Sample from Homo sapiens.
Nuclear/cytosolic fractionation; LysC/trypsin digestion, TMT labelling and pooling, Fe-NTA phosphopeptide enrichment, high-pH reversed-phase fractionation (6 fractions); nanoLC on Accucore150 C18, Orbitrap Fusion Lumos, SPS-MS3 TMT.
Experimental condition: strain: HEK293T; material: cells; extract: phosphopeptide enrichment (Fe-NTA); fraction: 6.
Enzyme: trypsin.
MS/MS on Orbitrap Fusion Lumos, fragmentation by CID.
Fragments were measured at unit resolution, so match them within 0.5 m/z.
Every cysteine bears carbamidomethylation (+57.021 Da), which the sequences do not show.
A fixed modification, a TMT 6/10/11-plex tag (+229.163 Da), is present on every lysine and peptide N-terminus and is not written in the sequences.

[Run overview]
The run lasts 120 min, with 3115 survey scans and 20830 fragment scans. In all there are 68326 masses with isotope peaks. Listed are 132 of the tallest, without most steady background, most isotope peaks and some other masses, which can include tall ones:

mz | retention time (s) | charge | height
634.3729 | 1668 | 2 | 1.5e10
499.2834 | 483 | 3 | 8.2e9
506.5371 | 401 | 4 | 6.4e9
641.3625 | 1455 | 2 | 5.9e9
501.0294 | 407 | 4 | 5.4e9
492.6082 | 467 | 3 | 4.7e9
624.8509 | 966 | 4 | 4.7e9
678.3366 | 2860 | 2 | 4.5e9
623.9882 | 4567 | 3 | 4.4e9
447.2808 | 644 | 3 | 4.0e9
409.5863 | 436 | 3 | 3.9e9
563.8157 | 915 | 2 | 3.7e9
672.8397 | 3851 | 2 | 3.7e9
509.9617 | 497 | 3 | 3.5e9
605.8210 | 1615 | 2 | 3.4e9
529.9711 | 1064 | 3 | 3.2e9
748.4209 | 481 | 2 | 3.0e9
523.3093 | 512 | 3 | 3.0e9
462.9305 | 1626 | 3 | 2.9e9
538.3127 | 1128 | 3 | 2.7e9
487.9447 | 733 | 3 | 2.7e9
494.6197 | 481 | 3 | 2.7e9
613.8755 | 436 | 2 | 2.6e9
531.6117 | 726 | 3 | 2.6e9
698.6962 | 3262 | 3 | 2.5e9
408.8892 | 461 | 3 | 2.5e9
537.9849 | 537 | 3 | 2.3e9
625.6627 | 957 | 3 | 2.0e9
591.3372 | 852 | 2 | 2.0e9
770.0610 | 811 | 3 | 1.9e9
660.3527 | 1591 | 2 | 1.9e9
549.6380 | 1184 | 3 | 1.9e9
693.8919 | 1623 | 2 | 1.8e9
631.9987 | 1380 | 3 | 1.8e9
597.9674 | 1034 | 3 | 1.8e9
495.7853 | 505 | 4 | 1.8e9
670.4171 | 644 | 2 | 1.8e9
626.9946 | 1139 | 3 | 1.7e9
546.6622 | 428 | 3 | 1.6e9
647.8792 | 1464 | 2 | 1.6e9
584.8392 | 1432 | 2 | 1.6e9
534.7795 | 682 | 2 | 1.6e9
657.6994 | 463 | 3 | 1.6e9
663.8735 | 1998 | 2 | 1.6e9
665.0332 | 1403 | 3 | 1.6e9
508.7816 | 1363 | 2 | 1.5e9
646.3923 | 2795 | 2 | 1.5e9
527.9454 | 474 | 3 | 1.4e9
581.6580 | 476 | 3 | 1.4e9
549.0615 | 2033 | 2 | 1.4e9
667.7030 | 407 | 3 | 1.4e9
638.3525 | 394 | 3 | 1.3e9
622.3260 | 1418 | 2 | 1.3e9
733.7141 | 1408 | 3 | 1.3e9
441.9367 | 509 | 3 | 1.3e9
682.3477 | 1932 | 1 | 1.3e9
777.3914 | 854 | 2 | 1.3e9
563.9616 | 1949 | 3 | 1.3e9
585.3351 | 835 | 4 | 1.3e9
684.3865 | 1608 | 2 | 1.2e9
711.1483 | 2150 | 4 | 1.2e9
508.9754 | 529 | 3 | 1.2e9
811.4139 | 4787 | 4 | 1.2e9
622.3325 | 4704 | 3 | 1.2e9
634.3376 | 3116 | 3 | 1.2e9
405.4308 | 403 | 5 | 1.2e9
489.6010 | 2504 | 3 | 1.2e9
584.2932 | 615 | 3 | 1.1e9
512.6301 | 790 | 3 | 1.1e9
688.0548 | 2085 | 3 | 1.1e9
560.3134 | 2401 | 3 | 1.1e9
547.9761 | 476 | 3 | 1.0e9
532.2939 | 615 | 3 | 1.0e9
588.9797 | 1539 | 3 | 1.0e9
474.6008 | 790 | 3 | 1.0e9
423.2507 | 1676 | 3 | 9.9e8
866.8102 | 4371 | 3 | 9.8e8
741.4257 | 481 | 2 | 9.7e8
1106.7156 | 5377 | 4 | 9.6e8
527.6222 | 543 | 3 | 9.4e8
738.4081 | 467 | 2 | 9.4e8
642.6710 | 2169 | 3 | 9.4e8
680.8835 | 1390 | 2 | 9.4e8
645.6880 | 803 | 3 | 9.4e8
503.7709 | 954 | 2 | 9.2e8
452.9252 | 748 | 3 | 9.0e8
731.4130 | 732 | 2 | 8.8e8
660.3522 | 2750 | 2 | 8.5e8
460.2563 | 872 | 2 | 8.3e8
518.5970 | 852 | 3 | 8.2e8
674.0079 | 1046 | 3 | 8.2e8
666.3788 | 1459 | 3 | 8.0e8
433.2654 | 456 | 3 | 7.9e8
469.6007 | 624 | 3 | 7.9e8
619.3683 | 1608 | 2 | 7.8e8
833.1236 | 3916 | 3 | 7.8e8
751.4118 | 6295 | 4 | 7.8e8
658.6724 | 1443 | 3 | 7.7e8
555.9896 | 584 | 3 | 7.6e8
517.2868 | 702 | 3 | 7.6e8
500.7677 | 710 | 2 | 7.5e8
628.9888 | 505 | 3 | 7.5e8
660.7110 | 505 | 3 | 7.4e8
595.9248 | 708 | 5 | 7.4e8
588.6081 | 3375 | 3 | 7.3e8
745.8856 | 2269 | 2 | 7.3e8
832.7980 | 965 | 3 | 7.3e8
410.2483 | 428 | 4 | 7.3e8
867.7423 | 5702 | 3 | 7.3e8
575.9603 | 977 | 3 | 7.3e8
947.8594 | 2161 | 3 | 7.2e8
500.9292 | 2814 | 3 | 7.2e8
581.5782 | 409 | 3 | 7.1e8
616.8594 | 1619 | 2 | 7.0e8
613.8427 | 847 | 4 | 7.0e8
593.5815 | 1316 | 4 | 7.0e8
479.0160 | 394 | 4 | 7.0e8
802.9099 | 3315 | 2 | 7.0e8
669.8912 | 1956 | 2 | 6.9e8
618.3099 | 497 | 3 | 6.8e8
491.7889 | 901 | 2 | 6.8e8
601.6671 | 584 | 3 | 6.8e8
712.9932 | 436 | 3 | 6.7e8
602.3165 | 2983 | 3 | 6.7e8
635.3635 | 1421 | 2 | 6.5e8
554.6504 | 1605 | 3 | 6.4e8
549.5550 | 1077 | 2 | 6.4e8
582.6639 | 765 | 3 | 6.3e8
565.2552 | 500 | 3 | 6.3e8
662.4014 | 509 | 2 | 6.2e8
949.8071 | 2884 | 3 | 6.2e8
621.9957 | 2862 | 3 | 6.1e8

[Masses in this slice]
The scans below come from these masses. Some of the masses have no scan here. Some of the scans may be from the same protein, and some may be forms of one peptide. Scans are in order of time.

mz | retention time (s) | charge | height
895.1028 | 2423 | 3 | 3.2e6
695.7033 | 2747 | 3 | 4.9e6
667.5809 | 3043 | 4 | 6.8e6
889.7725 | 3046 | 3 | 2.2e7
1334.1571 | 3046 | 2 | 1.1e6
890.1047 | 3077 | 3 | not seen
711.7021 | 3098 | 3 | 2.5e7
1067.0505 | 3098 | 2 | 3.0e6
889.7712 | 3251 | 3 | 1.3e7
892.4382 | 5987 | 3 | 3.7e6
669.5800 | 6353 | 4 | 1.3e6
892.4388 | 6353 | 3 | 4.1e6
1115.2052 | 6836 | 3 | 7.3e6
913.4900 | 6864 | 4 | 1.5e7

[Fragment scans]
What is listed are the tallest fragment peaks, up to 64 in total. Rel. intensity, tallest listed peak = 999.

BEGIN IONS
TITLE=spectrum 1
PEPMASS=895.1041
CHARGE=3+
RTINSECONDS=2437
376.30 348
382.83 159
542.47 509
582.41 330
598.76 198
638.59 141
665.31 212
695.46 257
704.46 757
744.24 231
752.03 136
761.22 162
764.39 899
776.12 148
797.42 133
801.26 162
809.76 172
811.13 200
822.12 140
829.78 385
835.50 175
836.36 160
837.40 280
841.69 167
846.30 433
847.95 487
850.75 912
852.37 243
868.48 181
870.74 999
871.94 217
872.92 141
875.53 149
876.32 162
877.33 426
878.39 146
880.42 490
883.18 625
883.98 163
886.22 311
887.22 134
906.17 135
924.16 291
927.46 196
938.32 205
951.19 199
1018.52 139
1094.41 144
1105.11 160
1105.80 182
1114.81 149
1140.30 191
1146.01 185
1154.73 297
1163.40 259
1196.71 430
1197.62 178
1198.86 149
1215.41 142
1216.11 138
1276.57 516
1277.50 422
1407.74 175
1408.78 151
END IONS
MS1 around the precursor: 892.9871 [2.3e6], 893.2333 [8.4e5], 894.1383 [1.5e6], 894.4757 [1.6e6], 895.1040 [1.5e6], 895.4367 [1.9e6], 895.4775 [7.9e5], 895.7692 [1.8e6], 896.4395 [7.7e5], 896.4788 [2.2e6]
Candidate: AASS(ph)PSNPAALPVASDSSPM(ox)GSK (0.60); alternatively AAS(ph)SPSNPAALPVASDSSPM(ox)GSK (0.10); alternatively AASSPSNPAALPVASDSS(ph)PM(ox)GSK (0.10)
Interpreted peaks for the leading candidate: y1 at 376.30 | y5^2+ at 382.83 | b10^2+ at 582.41 | b12-H3PO4^2+ or b11^2+ at 638.59 | y12^2+ at 704.46 | y13-H2O^2+ at 752.03 | y13^2+ at 761.22 | y5 at 764.39 | y16^2+ at 880.42 | y7 at 938.32 | b22-H3PO4^2+ at 1105.80 | y9 at 1140.30 | b22^2+ at 1154.73 | b10 at 1163.40 | b11 at 1276.57 | b11 isotope at 1277.50 | y12 at 1407.74 | y12 isotope at 1408.78

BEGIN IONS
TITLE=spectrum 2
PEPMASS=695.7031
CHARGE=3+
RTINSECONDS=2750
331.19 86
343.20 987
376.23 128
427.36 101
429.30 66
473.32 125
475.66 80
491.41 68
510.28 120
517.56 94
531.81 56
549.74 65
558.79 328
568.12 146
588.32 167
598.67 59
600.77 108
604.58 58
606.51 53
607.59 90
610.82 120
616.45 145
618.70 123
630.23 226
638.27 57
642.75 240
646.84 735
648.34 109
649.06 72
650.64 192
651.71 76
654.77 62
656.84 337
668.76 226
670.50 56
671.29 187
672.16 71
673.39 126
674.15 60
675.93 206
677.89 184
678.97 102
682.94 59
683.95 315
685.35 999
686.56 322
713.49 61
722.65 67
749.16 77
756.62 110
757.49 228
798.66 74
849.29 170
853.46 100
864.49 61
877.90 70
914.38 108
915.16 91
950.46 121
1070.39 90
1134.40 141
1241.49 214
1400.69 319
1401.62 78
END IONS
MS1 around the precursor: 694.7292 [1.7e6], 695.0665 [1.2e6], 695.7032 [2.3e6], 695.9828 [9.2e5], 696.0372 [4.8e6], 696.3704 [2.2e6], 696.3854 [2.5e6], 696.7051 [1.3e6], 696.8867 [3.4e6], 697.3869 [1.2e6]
Candidate: TPGPPGLTTT(ph)PAPPDK (0.70); alternatively TPGPPGLTT(ph)TPAPPDK (0.25)
Interpreted peaks for the leading candidate: b1 at 331.19 | y4^2+ at 343.20 | y1 at 376.23 | y6^2+ at 427.36 | y2-H2O at 473.32 | b8^2+ at 475.66 | y2 at 491.41 | y8^2+ or b10-H3PO4^2+ at 568.12 | y3 at 588.32 | b11-H3PO4^2+ at 616.45 | y9^2+ at 618.70 | y11-H3PO4^2+ at 654.77 | y4 at 685.35 | y6 at 853.46 | y15^2+ at 877.90 | b8 at 950.46 | b12 at 1400.69 | b12 isotope at 1401.62

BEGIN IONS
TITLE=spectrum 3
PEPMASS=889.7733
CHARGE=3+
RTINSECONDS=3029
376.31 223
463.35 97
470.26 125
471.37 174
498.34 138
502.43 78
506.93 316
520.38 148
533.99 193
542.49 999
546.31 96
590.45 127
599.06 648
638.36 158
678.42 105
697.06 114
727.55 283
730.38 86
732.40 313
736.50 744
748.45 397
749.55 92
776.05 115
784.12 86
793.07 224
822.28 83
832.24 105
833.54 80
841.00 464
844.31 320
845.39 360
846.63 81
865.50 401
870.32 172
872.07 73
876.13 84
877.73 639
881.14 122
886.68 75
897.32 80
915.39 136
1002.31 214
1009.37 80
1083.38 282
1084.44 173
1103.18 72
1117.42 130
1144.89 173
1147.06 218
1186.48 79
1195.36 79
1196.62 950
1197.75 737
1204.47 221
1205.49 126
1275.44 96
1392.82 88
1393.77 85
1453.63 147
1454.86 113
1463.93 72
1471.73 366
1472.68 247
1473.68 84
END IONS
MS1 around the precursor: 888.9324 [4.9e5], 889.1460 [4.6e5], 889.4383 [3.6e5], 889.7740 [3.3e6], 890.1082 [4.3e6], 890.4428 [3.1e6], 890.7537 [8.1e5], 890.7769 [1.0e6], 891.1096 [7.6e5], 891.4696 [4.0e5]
Candidate: AASSPSNPAALPVASDSS(ph)PMGSK (0.98)
Interpreted peaks: y1 at 376.31 | y2 at 463.35 | y3-H2O at 502.43 | b9^2+ at 506.93 | y3 at 520.38 | b10^2+ at 542.49 | b4 at 546.31 | b11^2+ at 599.06 | y10^2+ or b12-H2O^2+ at 638.36 | b13^2+ at 697.06 | b6 at 730.38 | b14^2+ at 732.40 | y12^2+ at 736.50 | y5 at 748.45 | y5 isotope at 749.55 | b15^2+ at 776.05 | y13^2+ at 793.07 | b16^2+ at 833.54 | b7 at 844.31 | y6-H2O at 897.32 | y6 at 915.39 | y7 at 1002.31 | b19^2+ at 1009.37 | b10 at 1083.38 | b10 isotope at 1084.44 | b21^2+ at 1103.18 | y8 at 1117.42 | y9-H2O at 1186.48 | b11 at 1196.62 | b11 isotope at 1197.75 | y9 at 1204.47 | y9 isotope at 1205.49 | y10 at 1275.44 | b13 at 1392.82 | b13 isotope at 1393.77 | b14 at 1463.93 | y12 at 1471.73 | y12 isotope at 1472.68

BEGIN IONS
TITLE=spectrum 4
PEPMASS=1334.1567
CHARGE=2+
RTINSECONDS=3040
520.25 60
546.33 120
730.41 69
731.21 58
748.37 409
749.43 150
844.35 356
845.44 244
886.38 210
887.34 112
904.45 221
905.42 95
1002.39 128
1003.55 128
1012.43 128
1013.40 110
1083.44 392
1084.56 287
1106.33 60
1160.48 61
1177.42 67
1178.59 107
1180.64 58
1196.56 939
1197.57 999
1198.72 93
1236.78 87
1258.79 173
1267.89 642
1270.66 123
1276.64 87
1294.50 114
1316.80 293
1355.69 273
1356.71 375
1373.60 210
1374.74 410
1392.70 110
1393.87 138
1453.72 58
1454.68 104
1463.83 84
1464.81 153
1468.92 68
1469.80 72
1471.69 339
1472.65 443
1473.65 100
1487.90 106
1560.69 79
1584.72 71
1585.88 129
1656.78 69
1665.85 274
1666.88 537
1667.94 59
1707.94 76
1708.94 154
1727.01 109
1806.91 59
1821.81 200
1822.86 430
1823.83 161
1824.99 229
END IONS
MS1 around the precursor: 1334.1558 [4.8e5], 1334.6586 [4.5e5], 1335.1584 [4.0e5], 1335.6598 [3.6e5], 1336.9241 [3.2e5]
The same neutral mass as scan 3, in a different charge state and at about the same time. The peaks in common include that scan's b10, b11, b13, b14, y3, y5, y7 and y12.
Candidate: AASSPSNPAALPVASDSS(ph)PMGSK (0.85); alternatively AASSPSNPAALPVASDS(ph)SPMGSK (0.15)
Interpreted peaks for the leading candidate: y3 at 520.25 | b4 at 546.33 | y5 at 748.37 | y5 isotope at 749.43 | b7 at 844.35 | b7 isotope at 845.44 | y7-H3PO4 at 904.45 | y7-H3PO4 isotope at 905.42 | y7 at 1002.39 | b9 at 1012.43 | b10 at 1083.44 | b10 isotope at 1084.56 | y9-H3PO4 at 1106.33 | y10-H3PO4 at 1177.42 | b11-H2O at 1178.59 | b11 at 1196.56 | y11-H3PO4 or b12-NH3 at 1276.64 | y12-H3PO4 at 1373.60 | b13-H2O or y11 at 1374.74 | b13 at 1392.70 | y12-H2O at 1453.72 | y12-NH3 at 1454.68 | b14 at 1463.83 | y12 at 1471.69 | y13 at 1584.72 | b16 at 1665.85 | y16-NH3 at 1806.91 | b18-H3PO4 at 1821.81 | y16 at 1823.83

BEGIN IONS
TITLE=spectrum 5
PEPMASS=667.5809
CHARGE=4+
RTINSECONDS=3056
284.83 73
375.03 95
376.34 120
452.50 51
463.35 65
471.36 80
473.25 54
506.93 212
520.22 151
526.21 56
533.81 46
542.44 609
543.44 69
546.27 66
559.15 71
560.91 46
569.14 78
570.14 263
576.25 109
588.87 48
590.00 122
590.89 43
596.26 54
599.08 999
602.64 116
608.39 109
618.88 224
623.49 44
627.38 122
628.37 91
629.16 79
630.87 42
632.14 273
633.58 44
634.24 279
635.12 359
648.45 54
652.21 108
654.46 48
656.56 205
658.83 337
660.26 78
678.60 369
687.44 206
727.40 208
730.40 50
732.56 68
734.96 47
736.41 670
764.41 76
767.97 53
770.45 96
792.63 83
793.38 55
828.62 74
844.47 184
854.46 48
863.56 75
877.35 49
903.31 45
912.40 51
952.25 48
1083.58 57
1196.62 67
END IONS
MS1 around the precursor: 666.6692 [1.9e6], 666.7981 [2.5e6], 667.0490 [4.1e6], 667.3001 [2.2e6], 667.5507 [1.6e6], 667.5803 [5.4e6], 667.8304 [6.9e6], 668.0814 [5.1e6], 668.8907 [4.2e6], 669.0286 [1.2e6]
The same neutral mass as scan 3, in a different charge state and at about the same time. Shared peaks include scan 3's b10^2+, b11, b11^2+, b14^2+, y1, y2, y3 and y12^2+.
Candidate: AASSPSNPAALPVASDSS(ph)PMGSK (0.80); alternatively AASSPSNPAALPVASDS(ph)SPMGSK (0.10)
Interpreted peaks for the leading candidate: y5^2+ at 375.03 | y1 at 376.34 | y2 at 463.35 | b8^2+ at 471.36 | b9^2+ at 506.93 | y3 at 520.22 | b10^2+ at 542.44 | b4 at 546.27 | b11-H2O^2+ at 590.00 | b11^2+ at 599.08 | y4-NH3 at 634.24 | y12-H3PO4^2+ at 687.44 | y12-H2O^2+ at 727.40 | b14^2+ at 732.56 | y12^2+ at 736.41 | y14^2+ at 828.62 | b7 at 844.47 | y16-H3PO4^2+ at 863.56 | y16^2+ at 912.40 | b10 at 1083.58 | b11 at 1196.62

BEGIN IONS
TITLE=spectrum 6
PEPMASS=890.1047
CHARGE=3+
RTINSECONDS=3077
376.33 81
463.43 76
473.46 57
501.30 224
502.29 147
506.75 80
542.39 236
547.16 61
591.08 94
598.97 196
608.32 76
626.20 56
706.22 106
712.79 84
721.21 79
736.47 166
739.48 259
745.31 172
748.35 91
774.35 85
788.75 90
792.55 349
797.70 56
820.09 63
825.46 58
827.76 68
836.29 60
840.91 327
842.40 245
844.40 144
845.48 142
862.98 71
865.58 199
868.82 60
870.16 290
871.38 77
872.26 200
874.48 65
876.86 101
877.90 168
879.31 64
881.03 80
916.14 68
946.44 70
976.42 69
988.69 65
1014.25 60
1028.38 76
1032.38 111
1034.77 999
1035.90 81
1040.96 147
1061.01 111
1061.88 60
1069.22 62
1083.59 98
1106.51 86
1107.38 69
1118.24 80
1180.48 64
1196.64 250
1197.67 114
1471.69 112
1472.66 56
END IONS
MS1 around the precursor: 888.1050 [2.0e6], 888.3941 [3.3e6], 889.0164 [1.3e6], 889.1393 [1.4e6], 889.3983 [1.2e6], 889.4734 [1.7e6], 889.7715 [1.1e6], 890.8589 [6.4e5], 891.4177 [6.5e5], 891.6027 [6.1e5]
Candidate: AASSPSNPAALPVASDSS(ph)PMGSK as its M+1 isotope (0.80); alternatively AASSPSNPAALPVASDS(ph)SPMGSK as its M+1 isotope (0.05)
Interpreted peaks for the leading candidate: y1 at 376.33 | y2 at 463.43 | b10^2+ at 542.39 | b11^2+ at 598.97 | y12^2+ at 736.47 | y5 at 748.35 | y13^2+ at 792.55 | b7 at 844.40 | b17^2+ at 876.86 | b10 at 1083.59 | y9-H3PO4 at 1106.51 | y9-H3PO4 isotope at 1107.38 | b11 at 1196.64 | b11 isotope at 1197.67 | y12 at 1471.69 | y12 isotope at 1472.66

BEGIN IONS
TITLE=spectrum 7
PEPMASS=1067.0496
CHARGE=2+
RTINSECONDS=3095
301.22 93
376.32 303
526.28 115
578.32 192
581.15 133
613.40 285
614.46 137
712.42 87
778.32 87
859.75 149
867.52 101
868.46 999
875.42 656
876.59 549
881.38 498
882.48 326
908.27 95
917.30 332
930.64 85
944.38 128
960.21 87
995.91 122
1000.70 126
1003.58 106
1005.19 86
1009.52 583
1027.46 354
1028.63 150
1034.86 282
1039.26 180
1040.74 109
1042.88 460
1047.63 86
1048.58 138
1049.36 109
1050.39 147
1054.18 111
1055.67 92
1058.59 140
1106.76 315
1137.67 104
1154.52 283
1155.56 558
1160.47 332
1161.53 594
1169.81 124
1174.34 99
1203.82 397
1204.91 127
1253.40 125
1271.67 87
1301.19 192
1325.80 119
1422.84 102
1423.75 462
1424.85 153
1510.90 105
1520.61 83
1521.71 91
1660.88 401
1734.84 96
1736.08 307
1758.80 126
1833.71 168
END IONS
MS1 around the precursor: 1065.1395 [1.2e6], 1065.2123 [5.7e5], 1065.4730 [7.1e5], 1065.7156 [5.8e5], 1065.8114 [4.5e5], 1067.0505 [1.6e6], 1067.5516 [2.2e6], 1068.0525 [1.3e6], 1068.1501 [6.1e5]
Candidate: APGASPGNPLS(ph)PSLSDK (0.98)
Interpreted peaks: b1 at 301.22 | y1 at 376.32 | b4 at 526.28 | y3 at 578.32 | b5 at 613.40 | b5 isotope at 614.46 | y5 at 778.32 | y15^2+ at 868.46 | y6 at 875.42 | b8 at 881.38 | b8 isotope at 882.48 | y16^2+ at 917.30 | y7-H3PO4 at 944.38 | y8-H2O at 1137.67 | y9-H3PO4 at 1154.52 | y8 at 1155.56 | b11-H3PO4 at 1160.47 | y11-H3PO4 at 1325.80 | y12-H3PO4 at 1422.84 | y11 at 1423.75 | y11 isotope at 1424.85 | y12 at 1520.61 | y12 isotope at 1521.71 | y16-H3PO4 at 1734.84 | y15 at 1736.08

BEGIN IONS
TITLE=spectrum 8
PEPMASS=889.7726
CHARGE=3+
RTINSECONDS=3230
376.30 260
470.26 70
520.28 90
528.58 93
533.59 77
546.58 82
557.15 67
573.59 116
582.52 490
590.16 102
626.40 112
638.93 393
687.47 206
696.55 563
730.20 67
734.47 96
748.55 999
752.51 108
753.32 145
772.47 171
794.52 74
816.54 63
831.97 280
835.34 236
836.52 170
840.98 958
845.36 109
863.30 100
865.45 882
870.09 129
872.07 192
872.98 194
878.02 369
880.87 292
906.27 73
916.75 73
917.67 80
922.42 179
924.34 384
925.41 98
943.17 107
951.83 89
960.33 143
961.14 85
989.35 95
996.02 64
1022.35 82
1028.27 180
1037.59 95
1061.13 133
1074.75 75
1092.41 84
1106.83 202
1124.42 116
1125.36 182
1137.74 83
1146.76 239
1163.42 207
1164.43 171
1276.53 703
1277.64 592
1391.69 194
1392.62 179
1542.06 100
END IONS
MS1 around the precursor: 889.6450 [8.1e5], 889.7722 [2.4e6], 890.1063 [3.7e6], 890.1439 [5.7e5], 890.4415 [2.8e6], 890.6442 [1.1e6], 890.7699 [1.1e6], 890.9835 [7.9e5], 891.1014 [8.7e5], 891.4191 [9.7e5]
Same precursor as scan 3, but 3 min later. A modification may sit on another residue here, which would move the fragments between the two sites. Recurring here: that scan's y1, y3 and y5.
Candidate: AASS(ph)PSNPAALPVASDSSPMGSK (0.70); alternatively AAS(ph)SPSNPAALPVASDSSPMGSK (0.20); alternatively AASSPS(ph)NPAALPVASDSSPMGSK (0.05)
Interpreted peaks for the leading candidate: y1 at 376.30 | y3 at 520.28 | b11^2+ at 638.93 | b12^2+ or y12-H2O^2+ at 687.47 | y12^2+ at 696.55 | y5 at 748.55 | y13^2+ at 753.32 | b14^2+ at 772.47 | y6 at 835.34 | b7-H2O at 906.27 | b17^2+ at 916.75 | y7 at 922.42 | b7 at 924.34 | b7 isotope at 925.41 | b18^2+ or b19-H3PO4^2+ at 960.33 | y8 at 1037.59 | b20^2+ at 1074.75 | b9 at 1092.41 | y9 at 1124.42 | b22^2+ at 1146.76 | b10 at 1163.42 | b10 isotope at 1164.43 | b11 at 1276.53 | b11 isotope at 1277.64 | y12 at 1391.69 | y12 isotope at 1392.62

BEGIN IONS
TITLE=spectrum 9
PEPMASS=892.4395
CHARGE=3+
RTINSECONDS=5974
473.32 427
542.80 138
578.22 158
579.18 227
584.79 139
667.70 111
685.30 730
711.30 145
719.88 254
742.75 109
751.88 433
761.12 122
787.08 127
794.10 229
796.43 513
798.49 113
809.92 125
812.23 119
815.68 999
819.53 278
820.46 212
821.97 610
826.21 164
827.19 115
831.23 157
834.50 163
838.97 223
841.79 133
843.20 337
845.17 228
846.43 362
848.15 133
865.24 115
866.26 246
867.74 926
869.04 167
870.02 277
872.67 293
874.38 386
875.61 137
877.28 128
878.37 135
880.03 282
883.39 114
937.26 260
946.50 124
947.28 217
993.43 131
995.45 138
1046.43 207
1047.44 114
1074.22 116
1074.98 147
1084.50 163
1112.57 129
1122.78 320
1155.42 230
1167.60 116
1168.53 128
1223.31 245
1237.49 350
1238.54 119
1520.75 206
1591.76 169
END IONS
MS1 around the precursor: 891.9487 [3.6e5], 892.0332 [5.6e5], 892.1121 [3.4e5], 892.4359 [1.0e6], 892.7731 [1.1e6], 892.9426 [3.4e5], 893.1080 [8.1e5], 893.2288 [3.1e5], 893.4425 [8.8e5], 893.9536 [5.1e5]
Candidate: DFSPGLFEDPSVAFAT(ph)PDPK (0.99)
Interpreted peaks: y2 at 473.32 | y7^2+ at 542.80 | y8^2+ at 578.22 | b3 at 579.18 | b10^2+ at 667.70 | y4 at 685.30 | y11^2+ at 719.88 | b12-H2O^2+ at 751.88 | b12^2+ at 761.12 | b13^2+ at 796.43 | y13^2+ at 841.79 | b6 at 846.43 | y5 at 866.26 | b14^2+ at 870.02 | y6 at 937.26 | b7 at 993.43 | b17-H3PO4^2+ at 995.45 | y7 at 1084.50 | y8 at 1155.42 | b9 at 1237.49 | b9 isotope at 1238.54 | b12 at 1520.75 | b13 at 1591.76

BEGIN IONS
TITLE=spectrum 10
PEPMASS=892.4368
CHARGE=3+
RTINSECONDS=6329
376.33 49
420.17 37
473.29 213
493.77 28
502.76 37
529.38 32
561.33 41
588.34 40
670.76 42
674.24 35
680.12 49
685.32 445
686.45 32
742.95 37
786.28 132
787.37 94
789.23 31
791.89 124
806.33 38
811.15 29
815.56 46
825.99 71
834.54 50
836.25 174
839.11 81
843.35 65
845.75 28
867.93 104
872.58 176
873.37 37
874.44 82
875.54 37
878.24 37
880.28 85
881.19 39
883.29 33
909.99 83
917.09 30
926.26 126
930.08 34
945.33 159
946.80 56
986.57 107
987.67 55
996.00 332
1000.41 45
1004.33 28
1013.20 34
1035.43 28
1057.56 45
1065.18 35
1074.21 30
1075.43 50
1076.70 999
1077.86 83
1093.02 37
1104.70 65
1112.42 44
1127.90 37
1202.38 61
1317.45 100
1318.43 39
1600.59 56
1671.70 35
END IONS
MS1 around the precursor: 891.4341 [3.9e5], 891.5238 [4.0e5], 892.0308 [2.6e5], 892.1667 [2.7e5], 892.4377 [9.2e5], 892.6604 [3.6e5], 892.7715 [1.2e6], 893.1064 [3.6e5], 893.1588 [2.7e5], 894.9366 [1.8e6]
Candidate: DFS(ph)PGLFEDPSVAFATPDPK (0.99)
Interpreted peaks: y2 at 473.29 | y7^2+ at 502.76 | b3-H3PO4 at 561.33 | y3 at 588.34 | y11-H2O^2+ at 670.76 | y4 at 685.32 | y4 isotope at 686.45 | y5 at 786.28 | b12-H2O^2+ at 791.89 | b13^2+ at 836.25 | b14^2+ at 909.99 | b6 at 926.26 | b15^2+ at 945.33 | b16-H3PO4^2+ at 946.80 | b16^2+ at 996.00 | y7 at 1004.33 | b17-H2O^2+ at 1035.43 | y8-H2O at 1057.56 | y8 at 1075.43 | b8 at 1202.38 | b9 at 1317.45 | b9 isotope at 1318.43 | b12 at 1600.59 | b13 at 1671.70

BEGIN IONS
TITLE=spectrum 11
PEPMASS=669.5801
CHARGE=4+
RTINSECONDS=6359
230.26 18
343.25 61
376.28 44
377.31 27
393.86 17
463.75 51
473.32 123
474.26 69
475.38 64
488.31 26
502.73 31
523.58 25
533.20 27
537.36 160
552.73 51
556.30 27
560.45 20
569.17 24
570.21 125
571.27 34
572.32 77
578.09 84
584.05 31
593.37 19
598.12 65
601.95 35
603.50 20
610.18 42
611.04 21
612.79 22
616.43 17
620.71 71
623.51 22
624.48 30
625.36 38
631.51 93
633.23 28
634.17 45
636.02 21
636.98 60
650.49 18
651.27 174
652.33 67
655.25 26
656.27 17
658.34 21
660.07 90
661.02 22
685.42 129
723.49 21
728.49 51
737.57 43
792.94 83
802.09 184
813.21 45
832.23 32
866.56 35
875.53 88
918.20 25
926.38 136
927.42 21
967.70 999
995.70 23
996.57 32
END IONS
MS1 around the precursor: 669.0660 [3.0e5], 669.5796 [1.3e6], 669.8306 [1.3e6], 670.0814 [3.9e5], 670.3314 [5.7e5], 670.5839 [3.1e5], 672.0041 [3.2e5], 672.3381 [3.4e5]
The same neutral mass as scan 10, in a different charge state and at about the same time. The peaks in common include scan 10's b6, y2 and y4.
Candidate: DFS(ph)PGLFEDPSVAFATPDPK (0.99)
Interpreted peaks: y1 at 376.28 | y2 at 473.32 | b7^2+ at 537.36 | y3-H2O at 570.21 | y3-H2O isotope at 571.27 | y10^2+ at 631.51 | b4-H3PO4 at 658.34 | y4 at 685.42 | y12^2+ at 737.57 | y13-H2O^2+ at 792.94 | y13^2+ at 802.09 | b5 at 813.21 | y14^2+ at 875.53 | b6 at 926.38 | b6 isotope at 927.42

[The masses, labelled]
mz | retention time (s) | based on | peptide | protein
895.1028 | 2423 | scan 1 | AASS(ph)PSNPAALPVASDSSPM(ox)GSK (site uncertain) | RAI1
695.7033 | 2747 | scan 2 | TPGPPGLTTT(ph)PAPPDK (site uncertain) | RAI1
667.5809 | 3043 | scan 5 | AASSPSNPAALPVASDSS(ph)PMGSK (site uncertain) | RAI1
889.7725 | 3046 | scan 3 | AASSPSNPAALPVASDSS(ph)PMGSK | RAI1
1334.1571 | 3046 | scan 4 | AASSPSNPAALPVASDSS(ph)PMGSK (site uncertain) | RAI1
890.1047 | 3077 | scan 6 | AASSPSNPAALPVASDSS(ph)PMGSK as its M+1 isotope (site uncertain) | RAI1
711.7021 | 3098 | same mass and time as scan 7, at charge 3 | APGASPGNPLS(ph)PSLSDK | RAI1
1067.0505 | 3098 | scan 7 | APGASPGNPLS(ph)PSLSDK | RAI1
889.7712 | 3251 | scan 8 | AASS(ph)PSNPAALPVASDSSPMGSK (site uncertain) | RAI1
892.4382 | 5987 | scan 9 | DFSPGLFEDPSVAFAT(ph)PDPK | RAI1
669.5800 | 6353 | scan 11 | DFS(ph)PGLFEDPSVAFATPDPK | RAI1
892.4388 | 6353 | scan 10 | DFS(ph)PGLFEDPSVAFATPDPK | RAI1
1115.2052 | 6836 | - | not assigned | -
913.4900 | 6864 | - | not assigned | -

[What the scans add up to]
- Scans 1, 2, 3, 4, 5, 6, 7, 8, 9, 10 and 11: 4 peptides of Retinoic acid-induced protein 1 (RAI1, Q7Z5J4). These scans cover residues 681-700, 1068-1083, 1105-1127 and 1348-1364 of its 1906 residues.